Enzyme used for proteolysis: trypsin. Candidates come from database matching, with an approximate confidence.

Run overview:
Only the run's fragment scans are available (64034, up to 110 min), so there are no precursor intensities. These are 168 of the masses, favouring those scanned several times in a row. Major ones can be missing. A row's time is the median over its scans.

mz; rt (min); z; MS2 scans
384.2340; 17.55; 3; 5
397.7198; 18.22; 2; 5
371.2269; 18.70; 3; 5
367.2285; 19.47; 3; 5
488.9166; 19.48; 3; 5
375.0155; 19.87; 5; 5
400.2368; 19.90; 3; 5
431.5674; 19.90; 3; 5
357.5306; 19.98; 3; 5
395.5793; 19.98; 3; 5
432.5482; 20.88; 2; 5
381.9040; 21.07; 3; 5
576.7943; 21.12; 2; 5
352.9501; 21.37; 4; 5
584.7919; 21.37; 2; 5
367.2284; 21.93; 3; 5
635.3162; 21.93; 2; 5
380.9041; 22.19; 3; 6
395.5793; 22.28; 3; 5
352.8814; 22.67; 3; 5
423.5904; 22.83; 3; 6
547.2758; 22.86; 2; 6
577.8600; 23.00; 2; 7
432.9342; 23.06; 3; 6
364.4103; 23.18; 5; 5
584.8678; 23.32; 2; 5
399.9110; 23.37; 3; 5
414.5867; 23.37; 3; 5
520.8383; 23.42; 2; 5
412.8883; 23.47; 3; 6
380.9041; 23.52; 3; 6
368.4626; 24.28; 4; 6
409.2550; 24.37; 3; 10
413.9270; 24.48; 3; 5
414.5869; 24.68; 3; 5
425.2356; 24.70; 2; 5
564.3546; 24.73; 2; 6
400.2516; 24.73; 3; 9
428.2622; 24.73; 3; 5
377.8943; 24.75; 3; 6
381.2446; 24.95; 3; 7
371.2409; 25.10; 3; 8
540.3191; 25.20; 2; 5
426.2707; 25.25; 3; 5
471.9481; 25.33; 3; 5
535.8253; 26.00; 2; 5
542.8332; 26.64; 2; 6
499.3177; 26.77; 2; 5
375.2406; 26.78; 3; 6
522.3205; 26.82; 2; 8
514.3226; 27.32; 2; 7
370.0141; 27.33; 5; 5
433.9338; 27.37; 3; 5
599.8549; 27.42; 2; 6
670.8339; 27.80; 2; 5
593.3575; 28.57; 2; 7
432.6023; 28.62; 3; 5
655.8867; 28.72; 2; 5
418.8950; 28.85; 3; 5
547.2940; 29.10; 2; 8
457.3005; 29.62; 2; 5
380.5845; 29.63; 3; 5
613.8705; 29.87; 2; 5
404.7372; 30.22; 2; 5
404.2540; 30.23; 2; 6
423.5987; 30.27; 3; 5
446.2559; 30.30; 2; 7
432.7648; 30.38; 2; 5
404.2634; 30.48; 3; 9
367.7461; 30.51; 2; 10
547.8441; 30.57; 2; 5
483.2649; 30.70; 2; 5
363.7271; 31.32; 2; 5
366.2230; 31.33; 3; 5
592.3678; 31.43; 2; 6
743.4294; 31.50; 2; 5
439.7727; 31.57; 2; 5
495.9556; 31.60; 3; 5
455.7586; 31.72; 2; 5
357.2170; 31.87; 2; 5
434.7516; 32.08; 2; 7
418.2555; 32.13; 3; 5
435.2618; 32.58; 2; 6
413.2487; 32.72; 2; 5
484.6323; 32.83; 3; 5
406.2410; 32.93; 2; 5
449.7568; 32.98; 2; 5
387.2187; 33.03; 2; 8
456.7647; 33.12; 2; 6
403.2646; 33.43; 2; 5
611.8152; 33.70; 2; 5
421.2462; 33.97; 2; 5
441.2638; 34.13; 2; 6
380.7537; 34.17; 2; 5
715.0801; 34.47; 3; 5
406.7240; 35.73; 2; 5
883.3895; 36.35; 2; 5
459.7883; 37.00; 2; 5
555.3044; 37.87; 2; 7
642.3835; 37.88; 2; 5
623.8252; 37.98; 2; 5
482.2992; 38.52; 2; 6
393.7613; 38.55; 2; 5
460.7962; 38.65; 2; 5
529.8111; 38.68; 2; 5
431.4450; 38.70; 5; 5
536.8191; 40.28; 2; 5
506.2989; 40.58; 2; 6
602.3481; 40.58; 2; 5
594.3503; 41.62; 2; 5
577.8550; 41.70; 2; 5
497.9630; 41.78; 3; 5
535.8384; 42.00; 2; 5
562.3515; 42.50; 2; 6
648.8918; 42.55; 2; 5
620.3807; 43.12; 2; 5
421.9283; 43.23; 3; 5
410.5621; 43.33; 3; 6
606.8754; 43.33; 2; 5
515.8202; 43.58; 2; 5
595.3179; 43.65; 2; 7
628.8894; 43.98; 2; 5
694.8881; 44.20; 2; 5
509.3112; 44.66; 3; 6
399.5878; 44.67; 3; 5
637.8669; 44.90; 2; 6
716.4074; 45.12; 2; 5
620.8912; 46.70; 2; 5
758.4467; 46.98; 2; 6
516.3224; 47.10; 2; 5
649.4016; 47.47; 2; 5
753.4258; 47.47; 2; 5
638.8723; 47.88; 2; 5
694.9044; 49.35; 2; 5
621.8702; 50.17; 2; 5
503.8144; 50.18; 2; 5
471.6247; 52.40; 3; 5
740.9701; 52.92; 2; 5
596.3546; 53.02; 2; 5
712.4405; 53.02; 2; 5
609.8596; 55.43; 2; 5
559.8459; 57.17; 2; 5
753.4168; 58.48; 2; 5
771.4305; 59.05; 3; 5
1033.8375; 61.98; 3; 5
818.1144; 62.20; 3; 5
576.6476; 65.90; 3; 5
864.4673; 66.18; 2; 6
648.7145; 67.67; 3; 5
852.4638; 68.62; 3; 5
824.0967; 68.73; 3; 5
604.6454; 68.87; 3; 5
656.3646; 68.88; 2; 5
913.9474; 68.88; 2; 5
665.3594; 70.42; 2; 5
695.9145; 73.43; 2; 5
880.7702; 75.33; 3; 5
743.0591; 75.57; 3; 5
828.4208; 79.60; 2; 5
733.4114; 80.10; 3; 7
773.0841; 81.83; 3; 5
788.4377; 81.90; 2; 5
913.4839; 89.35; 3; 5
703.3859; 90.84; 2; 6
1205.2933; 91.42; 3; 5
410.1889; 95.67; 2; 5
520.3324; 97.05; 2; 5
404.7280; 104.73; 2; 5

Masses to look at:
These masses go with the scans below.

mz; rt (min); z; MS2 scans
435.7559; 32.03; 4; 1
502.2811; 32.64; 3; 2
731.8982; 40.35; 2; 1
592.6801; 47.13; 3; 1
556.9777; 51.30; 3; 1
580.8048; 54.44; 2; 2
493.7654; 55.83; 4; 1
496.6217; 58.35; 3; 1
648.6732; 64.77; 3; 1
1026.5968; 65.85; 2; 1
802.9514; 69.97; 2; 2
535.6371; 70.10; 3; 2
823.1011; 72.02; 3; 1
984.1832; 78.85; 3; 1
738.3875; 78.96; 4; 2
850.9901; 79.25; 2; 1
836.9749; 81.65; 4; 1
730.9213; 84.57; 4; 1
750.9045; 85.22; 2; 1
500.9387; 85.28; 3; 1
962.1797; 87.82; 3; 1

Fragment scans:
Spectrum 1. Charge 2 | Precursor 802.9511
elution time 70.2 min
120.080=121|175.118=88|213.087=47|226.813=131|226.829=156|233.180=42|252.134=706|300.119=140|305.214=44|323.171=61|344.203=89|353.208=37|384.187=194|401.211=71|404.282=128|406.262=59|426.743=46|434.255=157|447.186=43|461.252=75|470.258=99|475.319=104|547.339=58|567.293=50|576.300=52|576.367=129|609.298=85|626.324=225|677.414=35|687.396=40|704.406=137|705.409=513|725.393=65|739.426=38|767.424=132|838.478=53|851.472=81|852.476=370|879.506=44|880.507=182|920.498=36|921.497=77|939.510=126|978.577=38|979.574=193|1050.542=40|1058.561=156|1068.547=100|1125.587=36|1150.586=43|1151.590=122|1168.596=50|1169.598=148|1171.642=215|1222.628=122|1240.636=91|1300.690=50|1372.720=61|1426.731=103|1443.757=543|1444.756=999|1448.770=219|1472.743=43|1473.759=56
Leading candidate: [TMTpro]-ELGYLVPQPER
Reliability: firm, 99%
Not ruled out: none
Peak assignments: 626.324 is y5; 1171.642 is y10; 384.187 is y3-17; 979.574 is b6; 880.507 is b5; 434.255 is b1; 1058.561 is y9; 767.424 is b4; 576.367 is a3; 175.118 is y1; 609.298 is y5-17; 401.211 is y3; 725.393 is y6; 323.171 is int(PQP); 406.262 is a1; 547.339 is b2; 838.478 is y7; 305.214 is intact tag; 739.426 is a4

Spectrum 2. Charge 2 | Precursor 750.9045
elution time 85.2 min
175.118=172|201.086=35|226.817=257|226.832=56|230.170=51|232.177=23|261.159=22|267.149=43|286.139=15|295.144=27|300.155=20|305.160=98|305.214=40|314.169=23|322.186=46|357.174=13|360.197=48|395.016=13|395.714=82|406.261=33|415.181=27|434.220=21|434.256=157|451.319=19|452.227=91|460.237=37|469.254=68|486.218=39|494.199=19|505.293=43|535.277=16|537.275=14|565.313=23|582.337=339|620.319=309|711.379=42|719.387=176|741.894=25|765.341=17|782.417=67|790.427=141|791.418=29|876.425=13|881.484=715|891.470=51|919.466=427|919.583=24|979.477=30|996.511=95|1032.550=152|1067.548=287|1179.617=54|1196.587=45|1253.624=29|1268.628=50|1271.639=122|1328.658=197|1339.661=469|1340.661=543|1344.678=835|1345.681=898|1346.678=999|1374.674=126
Leading candidate: [TMTpro]-EADVAEIFFR
Reliability: firm, 99%
Not ruled out: none
Peak assignments: 881.484 is y7; 919.466 is b6; 582.337 is y4; 620.319 is b3; 1067.548 is y9; 719.387 is b4; 175.118 is y1; 434.256 is b1; 1032.550 is b7; 790.427 is b5; 305.160 is y2-17; 996.511 is y8; 452.227 is y3-17; 469.254 is y3; 782.417 is y6; 1179.617 is b8; 891.470 is a6; 322.186 is y2; 505.293 is b2; 711.379 is y5; 305.214 is intact tag; 406.261 is a1; 979.477 is y8-17; 415.181 is int(DVAE); 741.894 is parent-18^2+; 565.313 is y4-17; 314.169 is int(AEI); 300.155 is int(VAE); 286.139 is int(ADV); 357.174 is int(ADVA)

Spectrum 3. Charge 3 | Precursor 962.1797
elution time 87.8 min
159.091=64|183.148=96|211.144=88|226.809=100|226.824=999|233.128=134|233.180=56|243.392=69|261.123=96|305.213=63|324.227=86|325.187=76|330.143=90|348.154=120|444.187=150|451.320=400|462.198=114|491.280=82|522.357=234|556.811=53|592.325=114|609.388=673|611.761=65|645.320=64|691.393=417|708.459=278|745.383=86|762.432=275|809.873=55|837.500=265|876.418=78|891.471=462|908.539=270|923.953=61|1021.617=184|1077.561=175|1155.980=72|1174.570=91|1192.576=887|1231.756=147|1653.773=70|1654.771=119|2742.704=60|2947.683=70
Leading candidate: [TMTpro]-GQ[Deamidated]TVAEWDPYSNPIIAEVSAK[TMTpro]
Reliability: firm, 98%
Not ruled out: none
Peak assignments: 1192.576 is b8; 609.388 is y3; 891.471 is b6; 691.393 is b4; 451.320 is y1; 708.459 is y4; 762.432 is b5; 908.539 is y6; 837.500 is y5; 522.357 is y2; 1021.617 is y7; 1077.561 is b7; 1231.756 is y9; 233.128 is int(PY-28); 348.154 is int(PYS); 1654.771 is b12 M+1; 592.325 is b3; 462.198 is int(PYSN); 183.148 is int(PI-28); 261.123 is int(PY); 1174.570 is b8-18; 330.143 is int(PYS-18); 211.144 is int(PI); 324.227 is int(PII); 491.280 is b2; 325.187 is int(NPI); 1653.773 is b12; 159.091 is imm. W; 305.213 is intact tag

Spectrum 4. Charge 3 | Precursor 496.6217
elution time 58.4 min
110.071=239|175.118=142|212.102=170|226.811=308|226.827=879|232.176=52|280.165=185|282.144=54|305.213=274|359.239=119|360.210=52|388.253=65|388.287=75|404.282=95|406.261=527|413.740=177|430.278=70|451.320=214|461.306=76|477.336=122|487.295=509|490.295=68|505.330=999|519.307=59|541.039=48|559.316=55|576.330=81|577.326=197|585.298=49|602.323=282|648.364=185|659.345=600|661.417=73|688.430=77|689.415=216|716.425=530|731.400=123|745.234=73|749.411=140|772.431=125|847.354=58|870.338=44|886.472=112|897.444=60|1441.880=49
Leading candidate: [TMTpro]-TVPNLGN[Deamidated]GALAR
Reliability: firm, 99%
Not ruled out: none
Peak assignments: 505.330 is b2; 659.345 is y7; 716.425 is b4; 406.261 is b1; 487.295 is y5; 602.323 is y6; 305.213 is intact tag; 212.102 is int(PN); 175.118 is y1; 772.431 is y8; 477.336 is a2; 359.239 is y3; 886.472 is y9; 688.430 is a4; 430.278 is y4; 585.298 is y6-17

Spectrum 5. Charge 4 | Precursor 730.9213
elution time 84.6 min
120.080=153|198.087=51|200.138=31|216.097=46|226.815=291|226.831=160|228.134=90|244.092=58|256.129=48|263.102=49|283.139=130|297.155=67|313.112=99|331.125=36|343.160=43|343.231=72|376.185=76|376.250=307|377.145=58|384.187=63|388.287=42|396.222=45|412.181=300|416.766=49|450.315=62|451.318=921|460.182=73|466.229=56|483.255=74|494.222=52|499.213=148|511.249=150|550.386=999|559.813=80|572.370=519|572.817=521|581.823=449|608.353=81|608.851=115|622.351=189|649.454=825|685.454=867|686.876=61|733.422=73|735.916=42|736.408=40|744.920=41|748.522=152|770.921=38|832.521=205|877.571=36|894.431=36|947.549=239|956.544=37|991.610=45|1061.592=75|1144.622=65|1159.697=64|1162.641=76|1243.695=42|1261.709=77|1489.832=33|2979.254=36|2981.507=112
Leading candidate: [TMTpro]-APVIFDNTVQVSVSPANEVVVK[TMTpro]
Reliability: firm, 99%
Not ruled out: none
Peak assignments: 550.386 is y2; 451.318 is y1; 685.454 is b4; 649.454 is y3; 572.370 is b3; 376.250 is b1; 412.181 is int(PANE); 947.549 is b6; 832.521 is b5; 120.080 is imm. F; 748.522 is y4; 511.249 is int(PANEV); 283.139 is int(PAN); 313.112 is int(DNT-18); 228.134 is int(VQ); 1261.709 is b9; 1162.641 is b8; 376.185 is int(IFD); 1061.592 is b7; 1144.622 is b8-18; 1159.697 is y8; 244.092 is int(NE); 377.145 is int(FDN); 198.087 is int(NT-18); 263.102 is int(FD); 256.129 is int(SPA); 216.097 is int(NT); 991.610 is y6; 343.160 is int(NEV); 1243.695 is b9-18; 331.125 is int(DNT); 877.571 is y5; 200.138 is int(VQ-28)

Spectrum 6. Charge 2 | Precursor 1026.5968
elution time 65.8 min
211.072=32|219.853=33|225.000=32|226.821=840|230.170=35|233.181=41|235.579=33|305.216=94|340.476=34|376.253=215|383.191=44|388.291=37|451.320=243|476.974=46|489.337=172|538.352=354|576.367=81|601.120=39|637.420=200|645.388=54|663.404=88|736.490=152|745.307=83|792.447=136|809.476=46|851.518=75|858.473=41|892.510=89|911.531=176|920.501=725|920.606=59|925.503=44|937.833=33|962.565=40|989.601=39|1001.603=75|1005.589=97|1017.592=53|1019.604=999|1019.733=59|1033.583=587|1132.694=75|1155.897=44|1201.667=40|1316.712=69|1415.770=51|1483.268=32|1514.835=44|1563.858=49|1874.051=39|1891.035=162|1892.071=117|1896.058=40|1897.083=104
Leading candidate: [TMTpro]-AISSEQIPADVVSK[TMTpro]
Reliability: firm, 99%
Not ruled out: none
Peak assignments: 1019.604 is y7; 920.501 is b6; 1033.583 is b7; 538.352 is y2; 451.320 is y1; 376.253 is b1; 637.420 is y3; 489.337 is b2; 736.490 is y4; 792.447 is b5; 1005.589 is a7; 305.216 is intact tag; 892.510 is a6; 663.404 is b4; 576.367 is b3; 1132.694 is y8; 1001.603 is y7-18; 851.518 is y5; 1316.712 is b10; 645.388 is b4-18; 1017.592 is parent-18^2+; 1415.770 is b11; 1563.858 is y12; 1514.835 is b12; 383.191 is int(PADV); 1201.667 is b9

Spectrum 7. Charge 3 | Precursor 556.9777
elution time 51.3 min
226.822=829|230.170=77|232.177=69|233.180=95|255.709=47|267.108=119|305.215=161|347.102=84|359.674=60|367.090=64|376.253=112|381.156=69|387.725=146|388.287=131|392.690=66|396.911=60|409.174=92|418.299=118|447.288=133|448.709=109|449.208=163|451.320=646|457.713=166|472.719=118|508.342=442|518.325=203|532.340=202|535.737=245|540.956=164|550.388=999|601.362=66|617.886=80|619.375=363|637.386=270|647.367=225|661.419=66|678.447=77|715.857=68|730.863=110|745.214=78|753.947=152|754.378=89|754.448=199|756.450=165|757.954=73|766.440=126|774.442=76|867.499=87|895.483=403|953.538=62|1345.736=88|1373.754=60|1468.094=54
Leading candidate: [TMTpro]-INSFEHEGK[TMTpro]
Reliability: firm, 99%
Not ruled out: none
Peak assignments: 451.320 is y1; 508.342 is y2; 895.483 is b5; 619.375 is b3; 637.386 is y3; 532.340 is b2; 305.215 is intact tag; 387.725 is y4^2+; 766.440 is b4; 418.299 is b1; 774.442 is y4; 601.362 is b3-18

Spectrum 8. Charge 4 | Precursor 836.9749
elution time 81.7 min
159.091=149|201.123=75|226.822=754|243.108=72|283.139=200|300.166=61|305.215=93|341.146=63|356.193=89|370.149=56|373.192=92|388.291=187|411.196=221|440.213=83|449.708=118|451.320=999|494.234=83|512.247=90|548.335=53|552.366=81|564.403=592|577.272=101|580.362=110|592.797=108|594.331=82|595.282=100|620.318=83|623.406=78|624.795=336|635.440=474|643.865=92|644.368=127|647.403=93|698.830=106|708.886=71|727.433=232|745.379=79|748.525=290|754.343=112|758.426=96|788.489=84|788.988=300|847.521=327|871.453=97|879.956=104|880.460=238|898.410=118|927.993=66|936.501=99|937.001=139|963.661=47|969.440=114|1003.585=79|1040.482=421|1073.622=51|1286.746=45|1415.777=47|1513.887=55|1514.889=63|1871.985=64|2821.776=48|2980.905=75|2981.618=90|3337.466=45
Leading candidate: SLVDK[TMTpro]PENVEVDEIPGQQTTLLALK[TMTpro]
Reliability: firm, 99%
Not ruled out: none
Peak assignments: 451.320 is y1; 564.403 is y2; 635.440 is y3; 847.521 is b5; 748.525 is y4; 411.196 is int(PGQQ); 283.139 is int(PGQ); 937.001 is b14^2+ M+1; 644.368 is b9^2+ M+1; 879.956 is b13^2+; 936.501 is b14^2+; 871.453 is b13-17^2+; 647.403 is int(VDK[TMTpro]); 305.215 is intact tag; 643.865 is b9^2+; 512.247 is int(PGQQT); 440.213 is int(PENV); 594.331 is b8^2+; 201.123 is b2; 927.993 is b14-17^2+; 1871.985 is b14; 341.146 is int(PEN); 1073.622 is b7; 1415.777 is b10

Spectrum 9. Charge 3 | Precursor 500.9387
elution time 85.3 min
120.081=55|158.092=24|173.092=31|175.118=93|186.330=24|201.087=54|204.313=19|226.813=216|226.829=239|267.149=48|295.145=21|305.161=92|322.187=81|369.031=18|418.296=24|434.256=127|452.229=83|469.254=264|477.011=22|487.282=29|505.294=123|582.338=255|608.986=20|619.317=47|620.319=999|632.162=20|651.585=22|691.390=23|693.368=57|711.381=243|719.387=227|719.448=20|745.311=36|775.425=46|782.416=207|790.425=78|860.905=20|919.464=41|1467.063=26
Same neutral mass as scan 2, in a different charge state and at about the same time. The peaks in common include scan 2's b5, b6, y1, y2, y3, y4, y5 and y6.
Leading candidate: [TMTpro]-EADVAEIFFR
Reliability: firm, 99%
Not ruled out: none
Peak assignments: 620.319 is b3; 469.254 is y3; 582.338 is y4; 711.381 is y5; 719.387 is b4; 782.416 is y6; 434.256 is b1; 505.294 is b2; 175.118 is y1; 305.161 is y2-17; 452.229 is y3-17; 322.187 is y2; 790.425 is b5; 693.368 is y5-18; 120.081 is imm. F; 201.087 is int(AE); 267.149 is int(FF-28); 919.464 is b6; 173.092 is int(AE-28); 487.282 is b2-18; 158.092 is y1-17; 691.390 is a4; 295.145 is int(FF)

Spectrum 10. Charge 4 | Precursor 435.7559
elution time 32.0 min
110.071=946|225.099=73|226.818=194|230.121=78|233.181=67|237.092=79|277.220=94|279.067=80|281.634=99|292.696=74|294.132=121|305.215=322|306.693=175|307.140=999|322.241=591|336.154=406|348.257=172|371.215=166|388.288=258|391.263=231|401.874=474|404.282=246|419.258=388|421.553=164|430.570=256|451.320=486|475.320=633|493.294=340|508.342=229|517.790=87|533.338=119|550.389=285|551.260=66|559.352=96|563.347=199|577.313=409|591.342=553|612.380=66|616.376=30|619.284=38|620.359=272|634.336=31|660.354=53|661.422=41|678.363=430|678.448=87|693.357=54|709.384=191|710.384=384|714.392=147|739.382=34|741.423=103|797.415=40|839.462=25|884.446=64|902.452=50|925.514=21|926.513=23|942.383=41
Leading candidate: [TMTpro]-VAHEPSHQVK[TMTpro]
Reliability: firm, 99%
Not ruled out: none
Peak assignments: 110.071 is imm. H; 475.320 is b2; 451.320 is y1; 305.215 is intact tag; 550.389 is y2; 430.570 is b9^3+; 404.282 is b1; 306.693 is b3^2+; 371.215 is b4^2+; 741.423 is b4; 678.448 is y3; 612.380 is b3; 660.354 is y9-17^2+; 661.422 is y3-17; 926.513 is b6 M+1; 925.514 is b6

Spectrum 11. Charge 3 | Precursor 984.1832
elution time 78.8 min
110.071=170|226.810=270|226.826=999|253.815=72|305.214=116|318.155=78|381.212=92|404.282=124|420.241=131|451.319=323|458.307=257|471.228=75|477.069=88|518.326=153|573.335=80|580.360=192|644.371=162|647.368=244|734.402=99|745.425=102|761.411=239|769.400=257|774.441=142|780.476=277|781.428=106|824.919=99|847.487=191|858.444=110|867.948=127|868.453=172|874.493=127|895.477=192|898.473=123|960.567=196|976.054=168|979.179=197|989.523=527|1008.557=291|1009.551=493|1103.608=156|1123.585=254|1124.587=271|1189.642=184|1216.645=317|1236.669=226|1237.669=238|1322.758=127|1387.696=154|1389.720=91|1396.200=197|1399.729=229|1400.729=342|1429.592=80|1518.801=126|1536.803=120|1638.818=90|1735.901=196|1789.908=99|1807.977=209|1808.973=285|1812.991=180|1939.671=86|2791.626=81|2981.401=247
Leading candidate: [TMTpro]-VNENLDINPTHYLDINHADIVAR
Reliability: firm, 99%
Not ruled out: none
Peak assignments: 989.523 is b6; 1400.729 is y12 M+1; 1216.645 is b8; 1008.557 is y9; 1124.587 is y10 M+1; 458.307 is y4; 1123.585 is y10; 647.368 is b3; 761.411 is b4; 1237.669 is y11 M+1; 1399.729 is y12; 1236.669 is y11; 895.477 is y8; 868.453 is y15^2+ M+1; 110.071 is imm. H; 644.371 is y6; 518.326 is b2; 867.948 is y15^2+; 874.493 is b5; 404.282 is b1; 1536.803 is y13; 305.214 is intact tag; 781.428 is y7; 573.335 is y5
Apparently also in the isolation window: [TMTpro]-DINSLINDSIEK[TMTpro] [z=2] - 451.319 is y1; 580.360 is y2; 734.402 is b4; 780.476 is y4; 847.487 is b5; 960.567 is b6; 1009.551 is y6; 1189.642 is b8; 1518.801 is b11

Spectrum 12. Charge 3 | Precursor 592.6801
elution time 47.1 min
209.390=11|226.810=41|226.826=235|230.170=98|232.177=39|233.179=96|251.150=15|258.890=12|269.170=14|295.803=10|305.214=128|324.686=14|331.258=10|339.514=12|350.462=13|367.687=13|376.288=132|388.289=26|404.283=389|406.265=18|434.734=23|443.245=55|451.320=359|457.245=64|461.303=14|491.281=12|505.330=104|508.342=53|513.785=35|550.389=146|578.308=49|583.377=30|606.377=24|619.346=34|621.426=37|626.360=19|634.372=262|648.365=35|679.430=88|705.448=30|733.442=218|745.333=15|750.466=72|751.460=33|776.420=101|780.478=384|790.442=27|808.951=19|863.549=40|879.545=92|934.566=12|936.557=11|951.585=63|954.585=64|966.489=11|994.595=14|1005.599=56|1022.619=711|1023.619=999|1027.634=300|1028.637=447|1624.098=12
Leading candidate: [TMTpro]-TNQQHLELGK[TMTpro]
Reliability: firm, 99%
Not ruled out: none
Peak assignments: 451.320 is y1; 733.442 is y4-17; 305.214 is intact tag; 776.420 is b4; 750.466 is y4; 457.245 is b5^2+; 508.342 is y2; 578.308 is b7^2+; 863.549 is y5; 621.426 is y3; 648.365 is b3; 513.785 is b6^2+; 406.265 is b1

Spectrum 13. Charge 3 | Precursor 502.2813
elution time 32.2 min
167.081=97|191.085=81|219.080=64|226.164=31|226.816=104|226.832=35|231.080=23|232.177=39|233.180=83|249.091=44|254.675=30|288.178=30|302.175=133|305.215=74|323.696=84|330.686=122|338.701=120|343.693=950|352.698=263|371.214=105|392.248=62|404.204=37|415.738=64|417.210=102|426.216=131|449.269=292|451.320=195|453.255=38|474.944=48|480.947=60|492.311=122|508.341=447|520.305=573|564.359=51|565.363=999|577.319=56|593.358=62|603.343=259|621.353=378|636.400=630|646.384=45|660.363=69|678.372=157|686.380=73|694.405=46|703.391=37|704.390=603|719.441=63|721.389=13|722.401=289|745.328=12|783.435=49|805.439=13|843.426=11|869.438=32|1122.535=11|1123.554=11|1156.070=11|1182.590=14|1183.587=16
Leading candidate: [TMTpro]-SGATTM[Oxidation]AGGK[TMTpro]
Reliability: firm, 99%
Not ruled out: none
Peak assignments: 565.363 is y3; 636.400 is y4; 704.390 is b5-18; 520.305 is b3; 508.341 is y2; 621.353 is b4; 449.269 is b2; 722.401 is b5; 603.343 is b4-18; 451.320 is y1; 492.311 is a3; 191.085 is int(M[Oxidation]A-28); 305.215 is intact tag; 219.080 is int(M[Oxidation]A); 719.441 is y5-64; 593.358 is a4; 392.248 is b1; 480.947 is parent-64^3+; 783.435 is y5; 694.405 is a5; 249.091 is int(TM[Oxidation]); 869.438 is b6; 226.164 is y1^2+; 254.675 is y2^2+; 231.080 is int(TM[Oxidation]-18); 805.439 is b6-64

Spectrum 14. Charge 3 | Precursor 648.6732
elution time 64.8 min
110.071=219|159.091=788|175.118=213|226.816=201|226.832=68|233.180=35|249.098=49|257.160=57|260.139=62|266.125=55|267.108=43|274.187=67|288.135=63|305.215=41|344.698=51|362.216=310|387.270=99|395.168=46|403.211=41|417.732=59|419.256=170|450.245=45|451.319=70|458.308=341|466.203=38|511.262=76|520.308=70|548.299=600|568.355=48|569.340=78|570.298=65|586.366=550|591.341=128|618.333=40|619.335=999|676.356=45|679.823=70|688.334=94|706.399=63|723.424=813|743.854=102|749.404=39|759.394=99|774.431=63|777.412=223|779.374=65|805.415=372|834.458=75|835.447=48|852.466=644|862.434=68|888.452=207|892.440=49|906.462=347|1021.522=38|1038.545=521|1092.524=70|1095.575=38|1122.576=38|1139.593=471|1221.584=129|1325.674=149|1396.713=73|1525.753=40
Leading candidate: [TMTpro]-NEAWTWEHQALVR
Reliability: firm, 99%
Not ruled out: none
Peak assignments: 619.335 is b3; 723.424 is y6; 159.091 is imm. W; 852.466 is y7; 548.299 is b2; 586.366 is y5; 1038.545 is y8; 1139.593 is y9; 805.415 is b4; 906.462 is b5; 458.308 is y4; 362.216 is y6^2+; 110.071 is imm. H; 175.118 is y1; 888.452 is b5-18; 419.256 is b1; 1325.674 is y10; 1221.584 is b7; 591.341 is a3; 743.854 is b9^2+; 387.270 is y3; 569.340 is y5-17; 511.262 is y8-17^2+; 834.458 is y7-18; 1396.713 is y11; 679.823 is b8^2+; 520.308 is a2; 274.187 is y2; 779.374 is b10^2+; 570.298 is y9^2+; 706.399 is y6-17; 288.135 is int(WT); 260.139 is int(WT-28); 417.732 is y7-18^2+; 257.160 is y2-17; 266.125 is int(HQ); 249.098 is int(EH-18); 835.447 is y7-17; 395.168 is int(EHQ); 450.245 is int(HQAL); 267.108 is int(EH); 305.215 is intact tag; 1525.753 is y12; 1021.522 is y8-17; 1122.576 is y9-17; 466.203 is int(EHQA)

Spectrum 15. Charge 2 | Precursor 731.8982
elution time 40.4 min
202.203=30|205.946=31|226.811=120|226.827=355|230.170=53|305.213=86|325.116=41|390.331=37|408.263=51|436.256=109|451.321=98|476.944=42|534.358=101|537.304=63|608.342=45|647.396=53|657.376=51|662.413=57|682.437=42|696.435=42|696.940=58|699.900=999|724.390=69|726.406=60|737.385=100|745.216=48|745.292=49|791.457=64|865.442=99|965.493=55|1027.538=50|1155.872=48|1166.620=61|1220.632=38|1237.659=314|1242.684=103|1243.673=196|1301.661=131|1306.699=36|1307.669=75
Leading candidate: [TMTpro]-MTAEQM[Oxidation]K[TMTpro]
Reliability: firm, 99%
Not ruled out: none
Peak assignments: 699.900 is parent-64^2+; 436.256 is b1; 534.358 is y2-64; 737.385 is b4; 865.442 is b5; 451.321 is y1; 305.213 is intact tag; 791.457 is y4-64; 537.304 is b2; 662.413 is y3-64; 408.263 is a1; 1027.538 is y6; 608.342 is b3

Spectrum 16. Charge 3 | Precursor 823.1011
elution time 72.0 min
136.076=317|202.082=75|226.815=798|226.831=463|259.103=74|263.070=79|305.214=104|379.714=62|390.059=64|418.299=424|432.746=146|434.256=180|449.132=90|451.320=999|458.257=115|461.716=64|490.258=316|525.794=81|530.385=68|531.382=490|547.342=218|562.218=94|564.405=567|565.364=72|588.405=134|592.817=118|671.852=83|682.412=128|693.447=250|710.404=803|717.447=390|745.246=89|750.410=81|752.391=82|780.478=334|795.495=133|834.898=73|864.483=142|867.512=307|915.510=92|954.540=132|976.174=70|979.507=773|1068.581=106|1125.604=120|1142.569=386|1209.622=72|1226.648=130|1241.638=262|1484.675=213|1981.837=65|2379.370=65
Leading candidate: [TMTpro]-LLGEM[Oxidation]DYVTGNSSSELK[TMTpro]
Reliability: firm, 99%
Not ruled out: none
Peak assignments: 451.320 is y1; 979.507 is b6; 564.405 is y2; 531.382 is b2; 418.299 is b1; 717.447 is b4; 1142.569 is b7; 780.478 is y4; 136.076 is imm. Y; 867.512 is y5; 1241.638 is b8; 693.447 is y3; 434.256 is y5^2+; 864.483 is b5; 588.405 is b3; 954.540 is y6; 1226.648 is y9; 1125.604 is y8; 1068.581 is y7; 305.214 is intact tag; 915.510 is b6-64; 449.132 is int(GEM[Oxidation]D); 525.794 is y7-18^2+; 263.070 is int(M[Oxidation]D); 202.082 is int(NS); 259.103 is int(GNS); 1209.622 is y9-17

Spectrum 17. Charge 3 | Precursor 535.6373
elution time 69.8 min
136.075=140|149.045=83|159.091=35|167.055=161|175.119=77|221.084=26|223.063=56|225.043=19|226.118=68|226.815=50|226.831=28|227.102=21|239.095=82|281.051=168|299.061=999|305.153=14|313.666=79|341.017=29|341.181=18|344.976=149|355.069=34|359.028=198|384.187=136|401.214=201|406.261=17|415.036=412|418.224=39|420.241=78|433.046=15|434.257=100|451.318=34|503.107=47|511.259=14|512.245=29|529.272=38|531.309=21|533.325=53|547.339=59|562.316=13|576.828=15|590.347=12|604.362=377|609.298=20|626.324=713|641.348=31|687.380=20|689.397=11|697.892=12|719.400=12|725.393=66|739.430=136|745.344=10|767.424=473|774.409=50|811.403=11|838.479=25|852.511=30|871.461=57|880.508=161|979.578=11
Same neutral mass as scan 1, at another charge and at about the same time. The peaks in common include that scan's b4, b5, b6, y1, y3, y5, y6 and y7.
Leading candidate: [TMTpro]-ELGYLVPQPER
Reliability: firm, 99%
Not ruled out: none
Peak assignments: 626.324 is y5; 767.424 is b4; 604.362 is b3; 401.214 is y3; 880.508 is b5; 136.075 is imm. Y; 384.187 is y3-17; 739.430 is a4; 434.257 is b1; 313.666 is y5^2+; 175.119 is y1; 226.118 is int(PQ); 725.393 is y6; 547.339 is b2; 529.272 is y4; 852.511 is a5; 512.245 is y4-17; 838.479 is y7; 227.102 is int(PE); 609.298 is y5-17; 406.261 is a1; 511.259 is y4-18; 305.153 is y5-17^2+; 979.578 is b6

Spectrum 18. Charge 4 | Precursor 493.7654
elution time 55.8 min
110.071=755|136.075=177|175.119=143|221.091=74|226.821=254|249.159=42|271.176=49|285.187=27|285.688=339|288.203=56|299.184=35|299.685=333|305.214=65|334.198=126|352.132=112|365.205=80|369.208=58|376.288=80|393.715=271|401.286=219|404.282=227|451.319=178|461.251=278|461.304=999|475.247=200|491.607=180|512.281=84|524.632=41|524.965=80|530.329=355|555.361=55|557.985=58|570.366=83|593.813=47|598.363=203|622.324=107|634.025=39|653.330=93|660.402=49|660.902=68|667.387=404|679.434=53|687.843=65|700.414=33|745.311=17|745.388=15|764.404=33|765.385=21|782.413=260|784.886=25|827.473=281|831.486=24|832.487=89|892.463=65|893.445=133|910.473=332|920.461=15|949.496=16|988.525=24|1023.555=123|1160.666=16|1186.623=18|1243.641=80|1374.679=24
Leading candidate: [TMTpro]-VGHMGYIQDHELIR
Reliability: firm, 99%
Not ruled out: none
Peak assignments: 461.304 is b2; 110.071 is imm. H; 667.387 is y5; 530.329 is y4; 299.685 is b3^2+; 910.473 is y7; 393.715 is b5^2+; 782.413 is y6; 404.282 is b1; 401.286 is y3; 598.363 is b3; 475.247 is b6^2+; 136.075 is imm. Y; 175.119 is y1; 893.445 is y7-17; 334.198 is y5^2+; 1023.555 is y8; 352.132 is int(MGY); 622.324 is y10^2+; 653.330 is b9^2+; 512.281 is y8^2+; 570.366 is a3; 376.288 is a1; 365.205 is b4^2+; 1243.641 is y10; 221.091 is int(GY); 687.843 is y11^2+; 892.463 is y7-18; 305.214 is intact tag; 288.203 is y2; 271.176 is y2-17; 593.813 is y9^2+; 764.404 is y6-18; 784.886 is y13^2+; 1374.679 is y11; 765.385 is y6-17; 1186.623 is y9; 949.496 is b6

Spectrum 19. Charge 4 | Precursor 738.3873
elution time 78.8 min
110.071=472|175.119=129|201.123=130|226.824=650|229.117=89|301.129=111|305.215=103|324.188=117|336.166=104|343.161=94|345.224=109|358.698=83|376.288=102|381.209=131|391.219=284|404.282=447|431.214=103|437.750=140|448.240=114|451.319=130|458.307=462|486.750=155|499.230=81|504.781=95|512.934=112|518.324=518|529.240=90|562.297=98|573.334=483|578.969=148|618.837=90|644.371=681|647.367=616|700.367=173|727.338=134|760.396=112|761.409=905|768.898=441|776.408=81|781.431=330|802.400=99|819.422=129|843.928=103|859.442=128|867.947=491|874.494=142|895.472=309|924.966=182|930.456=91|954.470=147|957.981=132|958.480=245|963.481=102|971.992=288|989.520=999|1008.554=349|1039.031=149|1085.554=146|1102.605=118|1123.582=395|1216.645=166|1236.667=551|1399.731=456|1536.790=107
Same neutral mass as scan 11, at another charge and at about the same time. Recurring here: that scan's y7, y8, y9, y10, y11, y12, y13 and y15^2+.
Leading candidate: [TMTpro]-VNENLDINPTHYLDINHADIVAR
Reliability: firm, 99%
Not ruled out: none
Peak assignments: 989.520 is b6; 761.409 is b4; 644.371 is y6; 647.367 is b3; 1236.667 is y11; 518.324 is b2; 867.947 is y15^2+; 573.334 is y5; 110.071 is imm. H; 458.307 is y4; 1399.731 is y12; 404.282 is b1; 768.898 is y13^2+; 1123.582 is y10; 1008.554 is y9; 781.431 is y7; 895.472 is y8; 971.992 is b14^2+; 391.219 is y7^2+; 924.966 is y16^2+; 700.367 is y12^2+; 1216.645 is b8; 1039.031 is y18^2+; 578.969 is y15^3+; 1085.554 is b16^2+; 874.494 is b5; 727.338 is int(PTHYLD); 201.123 is int(LD-28); 819.422 is y14^2+; 175.119 is y1; 859.442 is y15-17^2+; 1102.605 is b7; 448.240 is y8^2+; 512.934 is y13^3+; 301.129 is int(HY); 345.224 is y3; 1536.790 is y13; 336.166 is int(PTH); 305.215 is intact tag; 963.481 is b14-17^2+; 376.288 is a1; 562.297 is y10^2+; 504.781 is y9^2+; 343.161 is int(NLD); 529.240 is int(HYLD); 618.837 is y11^2+; 229.117 is int(LD); 499.230 is int(PTHY); 776.408 is b11^2+

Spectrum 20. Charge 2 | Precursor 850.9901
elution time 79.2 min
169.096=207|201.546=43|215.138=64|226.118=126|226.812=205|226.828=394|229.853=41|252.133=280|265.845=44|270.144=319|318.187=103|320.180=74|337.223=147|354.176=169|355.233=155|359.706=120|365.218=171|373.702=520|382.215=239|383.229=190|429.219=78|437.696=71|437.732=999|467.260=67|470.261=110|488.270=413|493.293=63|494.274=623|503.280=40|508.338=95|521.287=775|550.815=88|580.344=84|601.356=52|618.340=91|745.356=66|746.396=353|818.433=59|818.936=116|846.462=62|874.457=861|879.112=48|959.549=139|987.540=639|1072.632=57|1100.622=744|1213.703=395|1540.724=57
Leading candidate: [TMTpro]-SEPQQIIIPATLS
Reliability: firm, 99%
Not ruled out: none
Peak assignments: 874.457 is b5; 521.287 is b2; 1100.622 is b7; 987.540 is b6; 488.270 is y5; 1213.703 is b8; 746.396 is b4; 270.144 is int(PAT); 252.133 is int(PAT-18); 169.096 is int(PA); 383.229 is int(IPAT); 354.176 is int(PQQ); 355.233 is int(QII); 959.549 is a6; 226.118 is int(PQ); 470.261 is y5-18; 618.340 is b3; 580.344 is int(PQQII); 320.180 is y3; 467.260 is int(PQQI); 215.138 is int(TL); 493.293 is a2; 846.462 is a5; 1072.632 is a7; 601.356 is y6; 503.280 is b2-18

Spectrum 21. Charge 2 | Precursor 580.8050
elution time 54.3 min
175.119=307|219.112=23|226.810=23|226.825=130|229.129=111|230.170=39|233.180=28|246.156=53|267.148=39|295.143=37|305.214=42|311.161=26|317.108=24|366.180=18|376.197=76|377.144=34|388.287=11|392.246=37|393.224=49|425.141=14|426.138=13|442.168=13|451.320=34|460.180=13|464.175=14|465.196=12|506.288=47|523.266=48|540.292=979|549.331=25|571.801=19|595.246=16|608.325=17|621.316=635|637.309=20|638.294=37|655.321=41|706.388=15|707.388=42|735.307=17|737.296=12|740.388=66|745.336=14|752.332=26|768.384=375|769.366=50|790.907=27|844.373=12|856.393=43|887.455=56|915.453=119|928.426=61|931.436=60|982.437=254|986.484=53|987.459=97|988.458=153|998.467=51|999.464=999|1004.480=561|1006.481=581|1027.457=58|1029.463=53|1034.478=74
Leading candidate: [TMTpro]-SNDFFAR
Reliability: firm, 99%
Not ruled out: none
Peak assignments: 540.292 is y4; 621.316 is b3; 768.384 is b4; 175.119 is y1; 915.453 is b5; 229.129 is y2-17; 376.197 is y3-17; 740.388 is a4; 887.455 is a5; 246.156 is y2; 986.484 is b6; 769.366 is y6; 393.224 is y3; 523.266 is y4-17; 506.288 is b2; 305.214 is intact tag; 655.321 is y5; 267.148 is int(FF-28); 392.246 is b1; 638.294 is y5-17; 295.143 is int(FF); 377.144 is int(NDF); 752.332 is y6-17; 219.112 is int(FA); 637.309 is y5-18; 571.801 is parent-18^2+; 366.180 is int(FFA)

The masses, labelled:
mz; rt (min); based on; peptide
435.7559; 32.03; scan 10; [TMTpro]-VAHEPSHQVK[TMTpro]
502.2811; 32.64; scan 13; [TMTpro]-SGATTM[Oxidation]AGGK[TMTpro]
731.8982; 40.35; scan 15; [TMTpro]-MTAEQM[Oxidation]K[TMTpro]
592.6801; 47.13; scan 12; [TMTpro]-TNQQHLELGK[TMTpro]
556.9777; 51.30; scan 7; [TMTpro]-INSFEHEGK[TMTpro]
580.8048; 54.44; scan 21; [TMTpro]-SNDFFAR
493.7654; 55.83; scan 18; [TMTpro]-VGHMGYIQDHELIR
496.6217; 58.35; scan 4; [TMTpro]-TVPNLGN[Deamidated]GALAR
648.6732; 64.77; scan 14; [TMTpro]-NEAWTWEHQALVR
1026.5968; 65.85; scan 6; [TMTpro]-AISSEQIPADVVSK[TMTpro]
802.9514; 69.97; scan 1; [TMTpro]-ELGYLVPQPER
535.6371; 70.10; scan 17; [TMTpro]-ELGYLVPQPER
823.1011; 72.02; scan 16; [TMTpro]-LLGEM[Oxidation]DYVTGNSSSELK[TMTpro]
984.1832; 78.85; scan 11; [TMTpro]-VNENLDINPTHYLDINHADIVAR
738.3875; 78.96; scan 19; [TMTpro]-VNENLDINPTHYLDINHADIVAR
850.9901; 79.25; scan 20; [TMTpro]-SEPQQIIIPATLS
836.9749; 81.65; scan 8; SLVDK[TMTpro]PENVEVDEIPGQQTTLLALK[TMTpro]
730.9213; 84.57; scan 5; [TMTpro]-APVIFDNTVQVSVSPANEVVVK[TMTpro]
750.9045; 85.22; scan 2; [TMTpro]-EADVAEIFFR
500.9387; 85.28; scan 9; [TMTpro]-EADVAEIFFR
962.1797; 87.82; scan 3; [TMTpro]-GQ[Deamidated]TVAEWDPYSNPIIAEVSAK[TMTpro]